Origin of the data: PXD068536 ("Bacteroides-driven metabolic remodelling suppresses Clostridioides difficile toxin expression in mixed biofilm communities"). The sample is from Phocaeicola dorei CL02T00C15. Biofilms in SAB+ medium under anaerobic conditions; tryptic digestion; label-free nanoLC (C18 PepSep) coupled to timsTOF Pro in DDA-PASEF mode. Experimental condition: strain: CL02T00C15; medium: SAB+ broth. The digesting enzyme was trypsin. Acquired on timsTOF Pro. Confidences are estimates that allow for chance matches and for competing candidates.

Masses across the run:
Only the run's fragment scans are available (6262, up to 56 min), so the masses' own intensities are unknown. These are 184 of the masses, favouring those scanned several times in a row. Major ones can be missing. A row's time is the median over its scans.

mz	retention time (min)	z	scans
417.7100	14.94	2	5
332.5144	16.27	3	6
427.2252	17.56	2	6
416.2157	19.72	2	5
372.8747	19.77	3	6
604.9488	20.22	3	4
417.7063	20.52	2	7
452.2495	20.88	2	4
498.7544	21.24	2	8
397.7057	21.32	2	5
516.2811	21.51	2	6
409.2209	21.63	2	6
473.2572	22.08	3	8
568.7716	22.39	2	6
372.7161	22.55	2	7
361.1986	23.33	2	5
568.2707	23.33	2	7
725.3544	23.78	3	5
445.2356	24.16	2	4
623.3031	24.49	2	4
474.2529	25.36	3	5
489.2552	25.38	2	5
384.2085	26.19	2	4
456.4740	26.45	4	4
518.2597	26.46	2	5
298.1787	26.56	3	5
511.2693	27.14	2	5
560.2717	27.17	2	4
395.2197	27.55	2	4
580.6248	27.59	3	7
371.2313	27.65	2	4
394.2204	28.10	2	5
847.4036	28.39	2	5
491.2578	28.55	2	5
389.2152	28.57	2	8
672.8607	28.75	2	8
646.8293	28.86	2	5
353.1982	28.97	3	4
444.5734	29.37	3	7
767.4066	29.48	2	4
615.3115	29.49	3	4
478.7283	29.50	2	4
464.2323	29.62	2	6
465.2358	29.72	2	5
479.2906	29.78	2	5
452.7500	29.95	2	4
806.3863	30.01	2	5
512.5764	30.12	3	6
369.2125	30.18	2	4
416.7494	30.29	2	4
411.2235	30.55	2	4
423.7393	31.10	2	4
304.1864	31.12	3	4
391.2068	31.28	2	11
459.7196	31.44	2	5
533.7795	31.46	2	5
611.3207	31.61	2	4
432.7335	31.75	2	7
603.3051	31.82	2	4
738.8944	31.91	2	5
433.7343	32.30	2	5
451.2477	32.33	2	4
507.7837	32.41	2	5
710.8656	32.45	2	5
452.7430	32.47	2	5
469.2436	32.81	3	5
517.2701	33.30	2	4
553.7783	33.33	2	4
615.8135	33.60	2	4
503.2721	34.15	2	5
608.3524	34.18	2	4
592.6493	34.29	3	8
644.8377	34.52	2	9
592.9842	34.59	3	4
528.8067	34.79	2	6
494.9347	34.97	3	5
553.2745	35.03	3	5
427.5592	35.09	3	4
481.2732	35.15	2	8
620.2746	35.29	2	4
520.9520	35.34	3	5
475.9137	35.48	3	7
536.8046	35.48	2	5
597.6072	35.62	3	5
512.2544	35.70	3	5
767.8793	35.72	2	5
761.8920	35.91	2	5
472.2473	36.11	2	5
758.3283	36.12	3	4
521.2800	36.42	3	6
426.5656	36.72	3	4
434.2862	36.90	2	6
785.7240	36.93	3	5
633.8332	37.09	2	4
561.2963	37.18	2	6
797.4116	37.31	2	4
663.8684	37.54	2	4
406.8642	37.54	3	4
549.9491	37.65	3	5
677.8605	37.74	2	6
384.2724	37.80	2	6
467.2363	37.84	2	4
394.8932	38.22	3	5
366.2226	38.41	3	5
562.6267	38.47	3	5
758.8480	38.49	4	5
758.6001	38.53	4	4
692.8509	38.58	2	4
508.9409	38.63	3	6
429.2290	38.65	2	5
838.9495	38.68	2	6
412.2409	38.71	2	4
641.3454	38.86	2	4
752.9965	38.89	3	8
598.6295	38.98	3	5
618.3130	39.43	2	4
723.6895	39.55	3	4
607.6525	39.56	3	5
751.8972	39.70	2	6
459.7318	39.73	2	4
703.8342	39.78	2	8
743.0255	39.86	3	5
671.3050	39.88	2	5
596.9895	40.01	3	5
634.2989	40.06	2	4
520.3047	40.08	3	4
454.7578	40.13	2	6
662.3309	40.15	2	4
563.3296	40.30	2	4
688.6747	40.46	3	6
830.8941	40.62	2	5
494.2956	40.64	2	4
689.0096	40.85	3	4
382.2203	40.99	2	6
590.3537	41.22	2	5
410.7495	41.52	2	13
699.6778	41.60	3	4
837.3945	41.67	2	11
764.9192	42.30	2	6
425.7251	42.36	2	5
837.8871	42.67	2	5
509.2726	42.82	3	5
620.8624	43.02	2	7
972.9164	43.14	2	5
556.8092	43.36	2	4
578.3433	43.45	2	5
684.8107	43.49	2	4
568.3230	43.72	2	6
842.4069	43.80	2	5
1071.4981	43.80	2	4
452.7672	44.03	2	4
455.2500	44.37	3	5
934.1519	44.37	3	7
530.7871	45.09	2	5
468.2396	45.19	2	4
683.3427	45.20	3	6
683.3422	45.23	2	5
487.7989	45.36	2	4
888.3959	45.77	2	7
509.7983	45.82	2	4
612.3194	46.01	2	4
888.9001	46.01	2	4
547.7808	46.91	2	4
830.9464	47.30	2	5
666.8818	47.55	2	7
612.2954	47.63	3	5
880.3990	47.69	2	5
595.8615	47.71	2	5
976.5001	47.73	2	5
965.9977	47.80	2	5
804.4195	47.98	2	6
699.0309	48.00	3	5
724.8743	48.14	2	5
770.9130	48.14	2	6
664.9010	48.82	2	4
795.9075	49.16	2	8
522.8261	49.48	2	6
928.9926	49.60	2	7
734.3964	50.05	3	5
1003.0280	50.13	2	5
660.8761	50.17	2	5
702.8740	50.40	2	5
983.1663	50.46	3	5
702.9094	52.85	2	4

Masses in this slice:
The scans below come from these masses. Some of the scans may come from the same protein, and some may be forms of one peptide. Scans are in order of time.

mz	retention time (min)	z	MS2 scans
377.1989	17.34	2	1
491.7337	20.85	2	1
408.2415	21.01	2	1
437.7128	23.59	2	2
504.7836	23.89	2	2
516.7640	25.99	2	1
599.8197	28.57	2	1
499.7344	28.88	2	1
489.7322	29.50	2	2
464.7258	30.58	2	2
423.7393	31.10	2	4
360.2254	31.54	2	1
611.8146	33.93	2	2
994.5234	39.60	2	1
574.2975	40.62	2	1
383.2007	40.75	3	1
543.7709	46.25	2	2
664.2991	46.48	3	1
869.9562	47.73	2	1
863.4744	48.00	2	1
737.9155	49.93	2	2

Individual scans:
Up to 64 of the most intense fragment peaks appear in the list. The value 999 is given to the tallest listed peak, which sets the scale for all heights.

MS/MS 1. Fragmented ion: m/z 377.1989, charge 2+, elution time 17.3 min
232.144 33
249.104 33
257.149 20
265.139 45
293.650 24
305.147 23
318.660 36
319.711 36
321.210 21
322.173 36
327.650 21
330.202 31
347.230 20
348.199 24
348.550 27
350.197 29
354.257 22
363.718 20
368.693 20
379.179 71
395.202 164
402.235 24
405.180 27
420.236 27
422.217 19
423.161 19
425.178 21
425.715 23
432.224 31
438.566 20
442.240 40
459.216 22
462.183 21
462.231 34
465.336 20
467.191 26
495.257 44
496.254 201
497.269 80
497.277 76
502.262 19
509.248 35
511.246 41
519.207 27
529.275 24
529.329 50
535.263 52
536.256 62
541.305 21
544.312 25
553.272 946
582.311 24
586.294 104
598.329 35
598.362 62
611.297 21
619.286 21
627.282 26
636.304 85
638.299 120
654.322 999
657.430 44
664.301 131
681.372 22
Peak annotations: 232.14: y_2, 395.20: y_3, 496.25: y_4, 553.27: y_5, 654.32: y_6, 535.26: y_5-H2O, 536.26: y_5-NH3, 636.30: y_6-H2O, 318.66: y_6-H2O^2+
Candidates:
- VTGTYGR [99%]
Protein: Nitrogen-fixing protein NifU (CE91St7_28120, A0A076IJZ1)

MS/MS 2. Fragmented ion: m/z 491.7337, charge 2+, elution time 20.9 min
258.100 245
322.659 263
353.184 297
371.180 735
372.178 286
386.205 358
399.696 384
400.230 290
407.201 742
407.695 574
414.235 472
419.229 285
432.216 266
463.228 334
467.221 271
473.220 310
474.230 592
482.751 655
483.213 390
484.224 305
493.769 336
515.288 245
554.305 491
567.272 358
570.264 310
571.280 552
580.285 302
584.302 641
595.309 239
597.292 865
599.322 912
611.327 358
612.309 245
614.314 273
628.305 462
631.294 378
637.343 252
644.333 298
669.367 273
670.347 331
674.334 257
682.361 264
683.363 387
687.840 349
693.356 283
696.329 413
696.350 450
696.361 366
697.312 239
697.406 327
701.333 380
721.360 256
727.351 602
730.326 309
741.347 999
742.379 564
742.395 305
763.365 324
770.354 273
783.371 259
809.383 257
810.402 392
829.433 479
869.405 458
Peak annotations: none made
Candidates: no peptide assigned

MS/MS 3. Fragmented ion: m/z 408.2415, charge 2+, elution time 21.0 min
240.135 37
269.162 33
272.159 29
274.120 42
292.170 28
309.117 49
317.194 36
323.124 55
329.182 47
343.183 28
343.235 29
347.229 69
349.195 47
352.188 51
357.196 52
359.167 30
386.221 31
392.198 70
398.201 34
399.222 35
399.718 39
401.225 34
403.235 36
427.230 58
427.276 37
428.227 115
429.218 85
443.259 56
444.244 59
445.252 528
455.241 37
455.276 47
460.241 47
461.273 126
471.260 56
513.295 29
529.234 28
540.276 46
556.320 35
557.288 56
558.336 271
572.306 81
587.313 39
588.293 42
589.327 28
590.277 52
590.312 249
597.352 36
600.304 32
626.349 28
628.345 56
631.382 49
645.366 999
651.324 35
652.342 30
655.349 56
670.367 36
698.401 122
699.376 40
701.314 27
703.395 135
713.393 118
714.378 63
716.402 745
Peak annotations: 317.19: y_3, 445.25: y_4, 558.34: y_5, 645.37: y_6, 716.40: y_7, 428.23: y_4-NH3, 628.35: y_6-NH3, 698.40: y_7-H2O, 699.38: y_7-NH3, 240.14: b_3-H2O, 272.16: int(ASI), 329.18: int(SIQ)
Candidates:
- VASIQAAR [99%]
Protein: starch synthase (GKD17_08860, A0A858XLW6)

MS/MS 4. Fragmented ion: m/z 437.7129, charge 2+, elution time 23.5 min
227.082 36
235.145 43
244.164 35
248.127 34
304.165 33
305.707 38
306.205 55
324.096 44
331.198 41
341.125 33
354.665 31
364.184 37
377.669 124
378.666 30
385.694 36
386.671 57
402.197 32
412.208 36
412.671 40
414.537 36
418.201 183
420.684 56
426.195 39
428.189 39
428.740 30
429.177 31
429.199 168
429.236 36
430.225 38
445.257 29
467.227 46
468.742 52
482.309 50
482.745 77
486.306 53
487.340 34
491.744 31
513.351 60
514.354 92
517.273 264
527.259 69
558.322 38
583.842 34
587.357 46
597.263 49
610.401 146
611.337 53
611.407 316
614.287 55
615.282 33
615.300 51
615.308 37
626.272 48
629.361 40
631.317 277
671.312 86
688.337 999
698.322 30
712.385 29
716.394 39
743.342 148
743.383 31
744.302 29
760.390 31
Peak annotations: 304.17: y_2, 418.20: y_3, 517.27: y_4, 631.32: y_5, 688.34: y_6, 614.29: y_5-NH3, 671.31: y_6-NH3, 341.13: b_3-NH3, 429.20: precursor-NH3^2+
Candidates:
- WGNVNER [99%]
Protein: starch synthase (GKD17_08860, A0A858XLW6)

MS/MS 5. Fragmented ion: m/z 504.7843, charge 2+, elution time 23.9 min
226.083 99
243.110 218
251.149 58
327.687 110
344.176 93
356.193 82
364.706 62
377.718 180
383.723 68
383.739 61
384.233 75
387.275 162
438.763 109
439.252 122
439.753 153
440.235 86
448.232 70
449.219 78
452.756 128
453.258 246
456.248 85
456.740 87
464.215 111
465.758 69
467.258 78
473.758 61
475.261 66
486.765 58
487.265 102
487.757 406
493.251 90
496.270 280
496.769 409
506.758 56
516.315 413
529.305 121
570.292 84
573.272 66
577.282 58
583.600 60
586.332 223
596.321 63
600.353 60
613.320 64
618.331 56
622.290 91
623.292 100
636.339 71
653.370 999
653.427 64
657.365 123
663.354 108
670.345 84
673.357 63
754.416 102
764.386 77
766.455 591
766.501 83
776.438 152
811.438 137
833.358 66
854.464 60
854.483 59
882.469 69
Peak annotations: 387.28: y_3, 516.32: y_4, 653.37: y_5, 766.46: y_6, 383.74: y_6^2+, 243.11: b_2, 356.19: b_3, 493.25: b_4, 622.29: b_5, 636.34: y_5-NH3, 438.76: y_7-H2O^2+, 439.25: y_7-NH3^2+, 226.08: b_2-NH3, 496.27: precursor-NH3^2+
Candidates:
- NQLHEVIR [95%]
Protein: starch synthase (GKD17_08860, A0A858XLW6)

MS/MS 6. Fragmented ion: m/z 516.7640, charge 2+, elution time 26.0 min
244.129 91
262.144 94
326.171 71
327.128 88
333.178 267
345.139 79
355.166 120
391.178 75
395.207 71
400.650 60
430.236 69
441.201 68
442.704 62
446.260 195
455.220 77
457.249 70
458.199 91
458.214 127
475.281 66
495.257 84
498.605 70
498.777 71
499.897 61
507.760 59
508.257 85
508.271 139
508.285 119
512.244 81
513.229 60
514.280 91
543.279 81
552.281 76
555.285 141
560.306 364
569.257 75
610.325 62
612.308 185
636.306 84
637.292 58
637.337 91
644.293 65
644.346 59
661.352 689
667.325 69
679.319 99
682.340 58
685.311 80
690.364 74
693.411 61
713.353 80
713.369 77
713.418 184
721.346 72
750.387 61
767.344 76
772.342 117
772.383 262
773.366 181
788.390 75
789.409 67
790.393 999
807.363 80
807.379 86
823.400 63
Peak annotations: 262.14: y_2, 333.18: y_3, 446.26: y_4, 560.31: y_5, 661.35: y_6, 790.39: y_7, 244.13: y_2-H2O, 543.28: y_5-NH3, 772.38: y_7-H2O, 773.37: y_7-NH3, 455.22: b_4-H2O, 569.26: b_5-H2O, 682.34: b_6-H2O, 507.76: precursor-H2O^2+, 508.26: precursor-NH3^2+, 327.13: int(ETN-H2O), 345.14: int(ETN)
Candidates:
- EIETNLADK [99%]
Protein: Cation transporter (DWW04_09305, A0A412ZDB5)

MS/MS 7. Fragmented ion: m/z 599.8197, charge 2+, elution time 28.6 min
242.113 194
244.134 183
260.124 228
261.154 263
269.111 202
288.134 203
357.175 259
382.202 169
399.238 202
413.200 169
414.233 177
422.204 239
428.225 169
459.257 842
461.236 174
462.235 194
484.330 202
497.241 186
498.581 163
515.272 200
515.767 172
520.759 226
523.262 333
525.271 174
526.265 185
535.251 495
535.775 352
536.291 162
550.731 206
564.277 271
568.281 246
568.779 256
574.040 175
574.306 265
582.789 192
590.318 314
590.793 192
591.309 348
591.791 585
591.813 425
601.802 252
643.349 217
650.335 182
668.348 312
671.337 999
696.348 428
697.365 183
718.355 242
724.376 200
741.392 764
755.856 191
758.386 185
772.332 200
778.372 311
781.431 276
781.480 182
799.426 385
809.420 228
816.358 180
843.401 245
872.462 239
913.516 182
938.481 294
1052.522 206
Peak annotations: 261.15: y_2, 568.28: b_4, 696.35: b_5, 809.42: b_6, 938.48: b_7, 1052.52: b_8, 462.24: y_7-H2O^2+, 461.24: b_7-NH3^2+, 668.35: a_5, 781.43: a_6, 591.31: precursor-NH3^2+, 591.81: precursor-NH3^2+ isotope
Candidates:
- RTFYQIENK [90%]
Protein: Nitroreductase (CE91St7_18870, A0A076IM69)

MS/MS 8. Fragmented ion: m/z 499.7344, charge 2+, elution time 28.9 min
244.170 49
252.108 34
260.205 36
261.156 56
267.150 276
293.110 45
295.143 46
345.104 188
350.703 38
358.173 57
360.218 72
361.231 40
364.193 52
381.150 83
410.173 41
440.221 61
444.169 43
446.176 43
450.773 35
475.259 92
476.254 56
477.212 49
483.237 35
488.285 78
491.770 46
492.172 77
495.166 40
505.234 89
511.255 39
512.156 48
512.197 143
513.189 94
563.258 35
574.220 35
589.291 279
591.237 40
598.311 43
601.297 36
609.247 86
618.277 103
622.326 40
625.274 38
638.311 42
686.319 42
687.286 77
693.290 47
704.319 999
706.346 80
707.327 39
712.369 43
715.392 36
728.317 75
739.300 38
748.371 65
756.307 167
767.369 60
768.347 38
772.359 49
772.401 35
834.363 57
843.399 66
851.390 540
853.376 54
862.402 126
Peak annotations: 261.16: y_2, 360.22: y_3, 475.26: y_4, 589.29: y_5, 704.32: y_6, 851.39: y_7, 295.14: b_2, 410.17: b_3, 686.32: y_6-H2O, 687.29: y_6-NH3, 834.36: y_7-NH3, 267.15: a_2, 345.10: int(DND), 444.17: int(DNDV), 492.17: int(FDND)
Candidates:
- FFDNDVNK [99%]
Protein: Glucosamine-6-phosphate deaminase (nagB, A0A5C6KSB9)

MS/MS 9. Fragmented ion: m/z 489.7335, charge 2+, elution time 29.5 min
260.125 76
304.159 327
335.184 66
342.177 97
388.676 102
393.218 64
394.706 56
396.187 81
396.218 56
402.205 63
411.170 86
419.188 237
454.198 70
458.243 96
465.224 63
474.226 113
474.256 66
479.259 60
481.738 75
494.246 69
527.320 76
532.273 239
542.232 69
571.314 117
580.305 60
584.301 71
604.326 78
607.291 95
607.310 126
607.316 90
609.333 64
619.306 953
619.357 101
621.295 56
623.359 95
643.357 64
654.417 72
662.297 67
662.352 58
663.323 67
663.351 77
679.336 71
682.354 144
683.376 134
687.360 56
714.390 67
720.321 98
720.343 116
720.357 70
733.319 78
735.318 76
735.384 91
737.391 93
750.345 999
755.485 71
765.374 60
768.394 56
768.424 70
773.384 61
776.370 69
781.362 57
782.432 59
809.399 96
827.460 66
Peak annotations: 304.16: y_2, 419.19: y_3, 532.27: y_4, 619.31: y_5, 750.35: y_6, 733.32: y_6-NH3
Candidates:
- EVMSLDER [99%]
Protein: Nitroreductase (CE91St7_18870, A0A076IM69)

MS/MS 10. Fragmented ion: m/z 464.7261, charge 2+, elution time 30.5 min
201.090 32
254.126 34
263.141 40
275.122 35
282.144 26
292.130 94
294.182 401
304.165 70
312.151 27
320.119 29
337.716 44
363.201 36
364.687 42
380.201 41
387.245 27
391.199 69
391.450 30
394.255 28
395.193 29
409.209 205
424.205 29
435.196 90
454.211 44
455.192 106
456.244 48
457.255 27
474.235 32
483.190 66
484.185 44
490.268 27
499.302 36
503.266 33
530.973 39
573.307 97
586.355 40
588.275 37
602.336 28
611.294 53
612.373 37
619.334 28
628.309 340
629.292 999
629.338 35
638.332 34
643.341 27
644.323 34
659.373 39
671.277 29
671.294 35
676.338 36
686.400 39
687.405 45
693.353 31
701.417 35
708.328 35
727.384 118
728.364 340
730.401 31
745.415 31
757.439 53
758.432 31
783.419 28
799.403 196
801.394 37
Peak annotations: 294.18: y_2, 728.36: y_6, 364.69: y_6^2+, 799.40: y_7, 201.09: b_2, 363.20: y_3-H2O, 391.20: y_7-H2O^2+
Candidates:
- EAEAFSFK [70%]
Protein: DEAD/DEAH box helicase (DWW04_22705, A0A412YSI4), if the peptide is right

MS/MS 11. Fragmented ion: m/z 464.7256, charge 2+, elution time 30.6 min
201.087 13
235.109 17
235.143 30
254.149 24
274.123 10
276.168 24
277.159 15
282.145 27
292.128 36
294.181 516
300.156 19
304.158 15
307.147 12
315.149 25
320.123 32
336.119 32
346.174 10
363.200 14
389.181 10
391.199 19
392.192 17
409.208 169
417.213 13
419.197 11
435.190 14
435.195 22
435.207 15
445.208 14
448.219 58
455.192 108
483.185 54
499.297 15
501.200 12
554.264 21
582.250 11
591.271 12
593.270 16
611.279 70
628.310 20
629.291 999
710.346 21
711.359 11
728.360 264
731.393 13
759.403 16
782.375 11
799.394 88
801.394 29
Peak annotations: 294.18: y_2, 728.36: y_6, 799.39: y_7, 201.09: b_2, 276.17: y_2-H2O, 277.16: y_2-NH3, 363.20: y_3-H2O, 710.35: y_6-H2O, 782.38: y_7-NH3, 391.20: y_7-H2O^2+, 435.19: int(EAFS)
Candidates:
- EAEAFSFK [90%]
Protein: DEAD/DEAH box helicase (DWW04_22705, A0A412YSI4)

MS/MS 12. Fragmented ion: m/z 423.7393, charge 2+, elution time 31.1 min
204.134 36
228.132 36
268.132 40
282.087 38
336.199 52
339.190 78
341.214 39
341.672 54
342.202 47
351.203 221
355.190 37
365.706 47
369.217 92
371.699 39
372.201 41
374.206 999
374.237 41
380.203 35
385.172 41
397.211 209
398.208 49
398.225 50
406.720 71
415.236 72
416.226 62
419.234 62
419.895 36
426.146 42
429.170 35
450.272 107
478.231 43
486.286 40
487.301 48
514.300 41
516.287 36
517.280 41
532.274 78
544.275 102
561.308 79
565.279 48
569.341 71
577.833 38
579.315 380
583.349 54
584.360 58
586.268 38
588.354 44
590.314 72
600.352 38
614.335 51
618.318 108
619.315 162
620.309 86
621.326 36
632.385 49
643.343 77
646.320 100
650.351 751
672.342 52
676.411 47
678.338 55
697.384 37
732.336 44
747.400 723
Peak annotations: 204.13: y_2, 351.20: y_3, 450.27: y_4, 579.32: y_5, 650.35: y_6, 747.40: y_7, 374.21: y_7^2+, 397.21: b_4, 643.34: b_6, 561.31: y_5-H2O, 369.22: a_4, 544.28: int(PAEVF)
Candidates:
- VPAEVFGK [99%]
Protein: Nitroreductase (CE91St7_18870, A0A076IM69)

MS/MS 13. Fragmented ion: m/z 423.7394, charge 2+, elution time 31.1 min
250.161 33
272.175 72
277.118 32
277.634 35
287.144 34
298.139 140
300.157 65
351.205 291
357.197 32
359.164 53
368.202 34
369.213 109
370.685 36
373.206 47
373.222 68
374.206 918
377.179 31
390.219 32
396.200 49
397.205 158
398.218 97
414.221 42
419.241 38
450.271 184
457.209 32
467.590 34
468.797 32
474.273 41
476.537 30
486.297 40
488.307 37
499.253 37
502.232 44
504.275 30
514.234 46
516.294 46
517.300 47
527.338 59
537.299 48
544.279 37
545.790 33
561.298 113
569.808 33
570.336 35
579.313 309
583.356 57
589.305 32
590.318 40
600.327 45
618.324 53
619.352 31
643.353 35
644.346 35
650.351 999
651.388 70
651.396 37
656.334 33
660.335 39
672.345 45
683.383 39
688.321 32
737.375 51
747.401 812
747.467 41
Same precursor as scan 12 and at about the same time. Recurring here: that scan's b_4, b_6, y_3, y_4, y_5, y_6, y_7 and y_7^2+.
Peak annotations: 351.21: y_3, 450.27: y_4, 579.31: y_5, 650.35: y_6, 747.40: y_7, 374.21: y_7^2+, 397.21: b_4, 643.35: b_6, 561.30: y_5-H2O, 369.21: a_4, 298.14: int(PAE), 300.16: int(AEV), 544.28: int(PAEVF)
Candidates:
- VPAEVFGK [99%]
Protein: Nitroreductase (CE91St7_18870, A0A076IM69)

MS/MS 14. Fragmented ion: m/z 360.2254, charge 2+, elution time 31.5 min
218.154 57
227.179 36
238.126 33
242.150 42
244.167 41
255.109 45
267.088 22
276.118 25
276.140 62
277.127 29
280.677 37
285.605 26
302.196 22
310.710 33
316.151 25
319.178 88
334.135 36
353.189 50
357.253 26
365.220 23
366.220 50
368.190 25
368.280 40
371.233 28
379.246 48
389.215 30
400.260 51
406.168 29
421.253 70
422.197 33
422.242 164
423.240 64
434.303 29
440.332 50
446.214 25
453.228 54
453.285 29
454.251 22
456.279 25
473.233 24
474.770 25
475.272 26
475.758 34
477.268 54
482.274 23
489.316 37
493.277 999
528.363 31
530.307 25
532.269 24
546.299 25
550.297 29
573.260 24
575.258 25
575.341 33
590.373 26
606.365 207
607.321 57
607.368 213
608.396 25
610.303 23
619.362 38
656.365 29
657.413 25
Peak annotations: 218.15: y_2, 365.22: y_3, 422.24: y_4, 493.28: y_5, 606.37: y_6, 227.18: b_2, 242.15: int(IAG)
Candidates:
- IIAGFAK [98%]
Protein: Cation transporter (DWW04_09305, A0A412ZDB5)

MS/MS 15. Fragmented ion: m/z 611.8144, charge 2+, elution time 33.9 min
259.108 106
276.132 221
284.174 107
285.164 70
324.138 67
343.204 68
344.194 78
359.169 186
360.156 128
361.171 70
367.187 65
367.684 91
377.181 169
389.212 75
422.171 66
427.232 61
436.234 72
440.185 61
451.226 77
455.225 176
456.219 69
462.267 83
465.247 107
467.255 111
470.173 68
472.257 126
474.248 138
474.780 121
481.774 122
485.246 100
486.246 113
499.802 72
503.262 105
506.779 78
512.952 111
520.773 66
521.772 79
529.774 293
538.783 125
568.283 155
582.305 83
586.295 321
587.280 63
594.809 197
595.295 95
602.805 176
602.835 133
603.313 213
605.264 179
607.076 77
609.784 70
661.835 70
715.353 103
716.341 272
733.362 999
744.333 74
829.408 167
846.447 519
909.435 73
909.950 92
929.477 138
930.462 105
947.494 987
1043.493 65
Peak annotations: none made
Candidates: no reliable match

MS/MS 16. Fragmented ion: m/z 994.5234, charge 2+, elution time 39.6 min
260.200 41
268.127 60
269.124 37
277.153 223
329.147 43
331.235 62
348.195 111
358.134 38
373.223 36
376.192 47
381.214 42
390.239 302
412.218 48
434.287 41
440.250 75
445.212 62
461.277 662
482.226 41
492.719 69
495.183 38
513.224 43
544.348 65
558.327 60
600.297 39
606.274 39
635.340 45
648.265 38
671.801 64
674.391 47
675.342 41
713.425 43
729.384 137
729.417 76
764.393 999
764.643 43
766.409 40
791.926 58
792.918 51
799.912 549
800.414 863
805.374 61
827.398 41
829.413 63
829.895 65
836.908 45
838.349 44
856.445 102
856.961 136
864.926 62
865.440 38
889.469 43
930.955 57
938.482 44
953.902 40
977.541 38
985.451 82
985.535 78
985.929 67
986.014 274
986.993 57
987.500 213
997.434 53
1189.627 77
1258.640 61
Peak annotations: 260.20: y_2, 331.24: y_3, 544.35: y_5, 764.39: y_16^2+, 799.91: y_17^2+, 856.45: y_18^2+, 277.15: b_2, 390.24: b_3, 461.28: b_4, 558.33: b_5, 729.38: b_7, 1258.64: b_13, 985.54: precursor-H2O^2+, 986.01: precursor-NH3^2+, 269.12: int(PGN), 348.20: int(YIA), 800.41: y_17^2+ isotope
Candidates:
- LYIAPGNAGTSNVGENVAIK [90%]
Protein: Phosphoribosylamine--glycine ligase (purD, A0A858XTI4)

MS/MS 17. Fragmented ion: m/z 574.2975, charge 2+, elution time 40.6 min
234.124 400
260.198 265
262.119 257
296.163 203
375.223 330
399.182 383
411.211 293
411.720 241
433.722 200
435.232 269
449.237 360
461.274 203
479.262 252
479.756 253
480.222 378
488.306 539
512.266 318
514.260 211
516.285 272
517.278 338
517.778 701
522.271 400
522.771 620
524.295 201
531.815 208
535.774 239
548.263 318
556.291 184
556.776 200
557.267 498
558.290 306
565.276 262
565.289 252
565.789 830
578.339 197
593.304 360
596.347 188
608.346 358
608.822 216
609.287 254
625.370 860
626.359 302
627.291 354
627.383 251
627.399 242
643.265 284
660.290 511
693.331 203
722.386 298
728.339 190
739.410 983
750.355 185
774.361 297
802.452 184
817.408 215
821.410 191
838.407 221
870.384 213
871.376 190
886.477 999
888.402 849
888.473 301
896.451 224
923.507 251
Peak annotations: 260.20: y_2, 375.22: y_3, 488.31: y_4, 625.37: y_5, 739.41: y_6, 886.48: y_7, 517.28: y_8^2+, 262.12: b_2, 660.29: b_5, 888.40: b_7, 608.35: y_5-NH3, 722.39: y_6-NH3, 435.23: y_7-NH3^2+, 643.27: b_5-NH3, 870.38: b_7-H2O, 871.38: b_7-NH3, 234.12: a_2, 565.29: precursor-H2O^2+, 565.79: precursor-NH3^2+, 479.26: int(HIDI), 480.22: int(NHID), 512.27: int(FNHI)
Candidates:
- NFFNHIDIK [99%]
Protein: Glucosamine-6-phosphate deaminase (nagB, A0A5C6KSB9)

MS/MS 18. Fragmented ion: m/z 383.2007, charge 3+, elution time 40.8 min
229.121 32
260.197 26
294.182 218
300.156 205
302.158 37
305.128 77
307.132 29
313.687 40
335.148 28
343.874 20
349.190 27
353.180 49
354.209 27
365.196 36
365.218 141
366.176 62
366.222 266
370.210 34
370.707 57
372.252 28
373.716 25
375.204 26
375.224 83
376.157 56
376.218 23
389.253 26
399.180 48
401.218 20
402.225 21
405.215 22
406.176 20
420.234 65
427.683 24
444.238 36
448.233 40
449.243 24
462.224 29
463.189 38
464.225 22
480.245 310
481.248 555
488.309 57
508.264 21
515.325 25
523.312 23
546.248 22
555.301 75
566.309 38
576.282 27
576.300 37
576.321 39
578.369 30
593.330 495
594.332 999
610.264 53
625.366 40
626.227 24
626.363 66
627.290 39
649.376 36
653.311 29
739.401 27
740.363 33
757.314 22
Same neutral mass as scan 17, in a different charge state and at about the same time. Shared peaks include scan 17's y_2, y_3, y_4 and y_5.
Peak annotations: 260.20: y_2, 375.22: y_3, 488.31: y_4, 625.37: y_5, 370.21: y_6^2+
Candidates:
- NFFNHIDIK [90%]
Protein: Glucosamine-6-phosphate deaminase (nagB, A0A5C6KSB9)

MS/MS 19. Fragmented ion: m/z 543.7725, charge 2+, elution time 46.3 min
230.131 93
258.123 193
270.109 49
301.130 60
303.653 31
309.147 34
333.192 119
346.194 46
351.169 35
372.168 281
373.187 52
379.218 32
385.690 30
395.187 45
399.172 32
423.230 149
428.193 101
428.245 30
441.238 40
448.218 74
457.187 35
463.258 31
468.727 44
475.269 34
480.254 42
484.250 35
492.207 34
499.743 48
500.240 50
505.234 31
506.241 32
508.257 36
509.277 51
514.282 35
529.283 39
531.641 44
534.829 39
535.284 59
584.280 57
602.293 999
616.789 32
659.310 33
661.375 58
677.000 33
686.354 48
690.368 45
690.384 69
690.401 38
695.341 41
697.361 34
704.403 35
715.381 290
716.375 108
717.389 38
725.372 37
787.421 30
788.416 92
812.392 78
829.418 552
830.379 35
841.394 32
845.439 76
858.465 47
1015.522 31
Peak annotations: 333.19: y_2, 448.22: y_3, 505.23: y_4, 602.29: y_5, 715.38: y_6, 829.42: y_7, 508.26: y_8^2+, 258.12: b_2, 372.17: b_3, 584.28: y_5-H2O, 697.36: y_6-H2O, 812.39: y_7-NH3, 499.74: y_8-NH3^2+, 230.13: a_2, 270.11: int(PGD), 301.13: int(WN), 500.24: y_8-NH3^2+ isotope
Candidates:
- AWNLPGDWK [99%]
Protein: Nitroreductase (CE91St7_18870, A0A076IM69)

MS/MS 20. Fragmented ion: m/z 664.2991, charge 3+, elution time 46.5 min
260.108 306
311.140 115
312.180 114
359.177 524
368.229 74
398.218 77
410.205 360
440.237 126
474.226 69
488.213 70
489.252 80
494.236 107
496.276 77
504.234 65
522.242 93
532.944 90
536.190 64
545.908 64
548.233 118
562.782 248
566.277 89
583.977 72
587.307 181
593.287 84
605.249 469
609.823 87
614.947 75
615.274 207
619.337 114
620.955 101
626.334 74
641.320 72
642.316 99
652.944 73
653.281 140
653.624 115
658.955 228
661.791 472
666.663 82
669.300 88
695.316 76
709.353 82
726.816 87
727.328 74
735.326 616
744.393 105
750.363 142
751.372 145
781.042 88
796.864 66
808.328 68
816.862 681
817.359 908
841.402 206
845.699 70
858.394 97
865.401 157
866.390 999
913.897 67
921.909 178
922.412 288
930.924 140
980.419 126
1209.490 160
Peak annotations: 312.18: y_2, 440.24: y_3, 587.31: y_4, 750.36: y_5, 865.40: y_6, 980.42: y_7, 1209.49: y_9, 605.25: y_9^2+, 661.79: y_10^2+, 735.33: y_11^2+, 816.86: y_12^2+, 866.39: y_13^2+, 260.11: b_2, 359.18: b_3, 522.24: b_4, 669.30: b_5, 653.28: y_10-NH3^2+, 726.82: y_11-NH3^2+, 921.91: y_14-NH3^2+, 504.23: b_4-H2O, 311.14: int(YF), 410.21: int(VYF), 817.36: y_12^2+ isotope, 922.41: y_14-NH3^2+ isotope
Candidates:
- MQVYFIDNDDYFQHR [99%]
Protein: starch synthase (GKD17_08860, A0A858XLW6)

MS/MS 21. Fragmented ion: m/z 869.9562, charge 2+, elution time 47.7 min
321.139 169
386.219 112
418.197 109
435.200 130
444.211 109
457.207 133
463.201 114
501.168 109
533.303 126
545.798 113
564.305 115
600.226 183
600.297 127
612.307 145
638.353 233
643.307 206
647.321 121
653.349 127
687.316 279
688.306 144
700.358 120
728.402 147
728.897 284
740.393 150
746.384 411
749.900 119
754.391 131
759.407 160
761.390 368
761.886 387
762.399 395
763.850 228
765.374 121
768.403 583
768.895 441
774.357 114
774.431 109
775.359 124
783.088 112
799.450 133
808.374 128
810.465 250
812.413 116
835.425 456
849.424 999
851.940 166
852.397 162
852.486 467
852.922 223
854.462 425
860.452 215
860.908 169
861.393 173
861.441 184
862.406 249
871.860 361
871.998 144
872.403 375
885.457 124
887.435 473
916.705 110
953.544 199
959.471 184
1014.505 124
Peak annotations: 854.46: y_8, 953.54: y_9, 457.21: b_4, 687.32: b_6, 885.46: b_8, 861.44: precursor-NH3^2+
Candidates:
- NNIDMVVVGPEDPLVK [90%]
Protein: Phosphoribosylamine--glycine ligase (purD, A0A858XTI4)

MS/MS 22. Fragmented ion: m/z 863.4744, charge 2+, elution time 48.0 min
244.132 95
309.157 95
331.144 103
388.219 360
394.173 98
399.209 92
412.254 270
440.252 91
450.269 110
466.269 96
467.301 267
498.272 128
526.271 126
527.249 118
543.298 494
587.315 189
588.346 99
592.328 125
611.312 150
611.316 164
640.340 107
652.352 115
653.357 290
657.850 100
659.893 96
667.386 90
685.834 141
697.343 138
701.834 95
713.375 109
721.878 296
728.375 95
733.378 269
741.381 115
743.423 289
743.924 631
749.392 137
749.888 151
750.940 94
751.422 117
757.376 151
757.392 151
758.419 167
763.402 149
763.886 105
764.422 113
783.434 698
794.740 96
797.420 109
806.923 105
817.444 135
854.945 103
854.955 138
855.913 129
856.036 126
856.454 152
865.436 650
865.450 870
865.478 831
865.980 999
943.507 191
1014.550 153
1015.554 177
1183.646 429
Peak annotations: 388.22: y_4, 587.32: y_6, 783.43: y_8, 1183.65: y_12, 592.33: y_12^2+, 657.85: y_13^2+, 721.88: y_14^2+, 757.39: y_15^2+, 806.92: y_16^2+, 412.25: b_4, 543.30: b_5, 640.34: b_6, 943.51: b_9, 498.27: y_5-H2O, 865.48: y_9-NH3, 526.27: b_5-NH3, 854.96: precursor-NH3^2+, 331.14: int(AQM)
Candidates:
- LVAQMPFGVPVAQPGSK [99%]
Protein: Nitroreductase (CE91St7_18870, A0A076IM69)

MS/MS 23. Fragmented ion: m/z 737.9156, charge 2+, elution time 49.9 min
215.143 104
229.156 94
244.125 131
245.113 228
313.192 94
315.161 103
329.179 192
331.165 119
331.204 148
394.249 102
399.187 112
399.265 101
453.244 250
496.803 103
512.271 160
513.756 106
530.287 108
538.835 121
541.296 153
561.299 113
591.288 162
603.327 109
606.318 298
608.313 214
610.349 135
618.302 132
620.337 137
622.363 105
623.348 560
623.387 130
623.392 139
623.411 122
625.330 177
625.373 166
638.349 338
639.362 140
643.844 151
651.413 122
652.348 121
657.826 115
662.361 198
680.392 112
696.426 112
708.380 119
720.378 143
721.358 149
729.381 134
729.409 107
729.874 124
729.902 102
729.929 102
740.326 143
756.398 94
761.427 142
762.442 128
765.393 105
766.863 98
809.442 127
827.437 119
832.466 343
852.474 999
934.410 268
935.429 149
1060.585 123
Peak annotations: 662.36: y_6, 761.43: y_7, 832.47: y_8, 530.29: b_5, 399.19: b_4-H2O, 512.27: b_5-H2O, 729.41: precursor-NH3^2+
Candidates:
- DSITIIAVPVYAGR [90%]
Protein: 4Fe-4S dicluster domain-containing protein (FSA04_19985, A0A5C6KWH0)

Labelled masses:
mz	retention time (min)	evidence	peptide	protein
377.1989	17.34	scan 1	VTGTYGR	Nitrogen-fixing protein NifU (A0A076IJZ1)
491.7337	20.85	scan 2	unknown	-
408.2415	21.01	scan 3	VASIQAAR	starch synthase (A0A858XLW6)
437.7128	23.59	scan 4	WGNVNER	starch synthase (A0A858XLW6)
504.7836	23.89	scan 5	NQLHEVIR	starch synthase (A0A858XLW6)
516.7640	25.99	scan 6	EIETNLADK	Cation transporter (A0A412ZDB5)
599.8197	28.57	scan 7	RTFYQIENK	Nitroreductase (A0A076IM69)
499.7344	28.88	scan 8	FFDNDVNK	nagB
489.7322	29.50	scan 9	EVMSLDER	Nitroreductase (A0A076IM69)
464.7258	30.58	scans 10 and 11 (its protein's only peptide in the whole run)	EAEAFSFK	DEAD/DEAH box helicase (A0A412YSI4) (rests on one peptide)
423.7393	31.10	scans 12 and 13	VPAEVFGK	Nitroreductase (A0A076IM69)
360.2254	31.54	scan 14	IIAGFAK	Cation transporter (A0A412ZDB5)
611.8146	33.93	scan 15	unknown	-
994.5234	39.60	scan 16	LYIAPGNAGTSNVGENVAIK	purD
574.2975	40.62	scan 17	NFFNHIDIK	nagB
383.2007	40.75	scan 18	NFFNHIDIK	nagB
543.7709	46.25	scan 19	AWNLPGDWK	Nitroreductase (A0A076IM69)
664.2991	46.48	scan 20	MQVYFIDNDDYFQHR	starch synthase (A0A858XLW6)
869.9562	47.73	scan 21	NNIDMVVVGPEDPLVK	purD
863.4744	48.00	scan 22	LVAQMPFGVPVAQPGSK	Nitroreductase (A0A076IM69)
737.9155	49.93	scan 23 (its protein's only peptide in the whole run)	DSITIIAVPVYAGR	4Fe-4S dicluster domain-containing protein (A0A5C6KWH0) (rests on one peptide)

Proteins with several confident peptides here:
- Scans 3, 4, 5 and 20: 4 peptides of starch synthase (GKD17_08860, A0A858XLW6). These scans cover residues 47-53, 55-62 and 81-103 of its 274 residues.
- Scans 6 and 14: 2 peptides of Cation transporter (DWW04_09305, A0A412ZDB5). These scans cover residues 55-63 and 79-85 of its 121 residues.
- Scans 7, 9, 12, 13, 19 and 22: 5 peptides of Nitroreductase (CE91St7_18870, A0A076IM69). These scans cover residues 13-21, 74-81 and 162-195 of its 201 residues.
- Scans 8, 17 and 18: 2 peptides of Glucosamine-6-phosphate deaminase (nagB, A0A5C6KSB9). These scans cover residues 92-100 and 173-180 of its 263 residues.
- Scans 16 and 21: 2 peptides of Phosphoribosylamine--glycine ligase (purD, A0A858XTI4). These scans cover residues 28-47 and 61-76 of its 422 residues.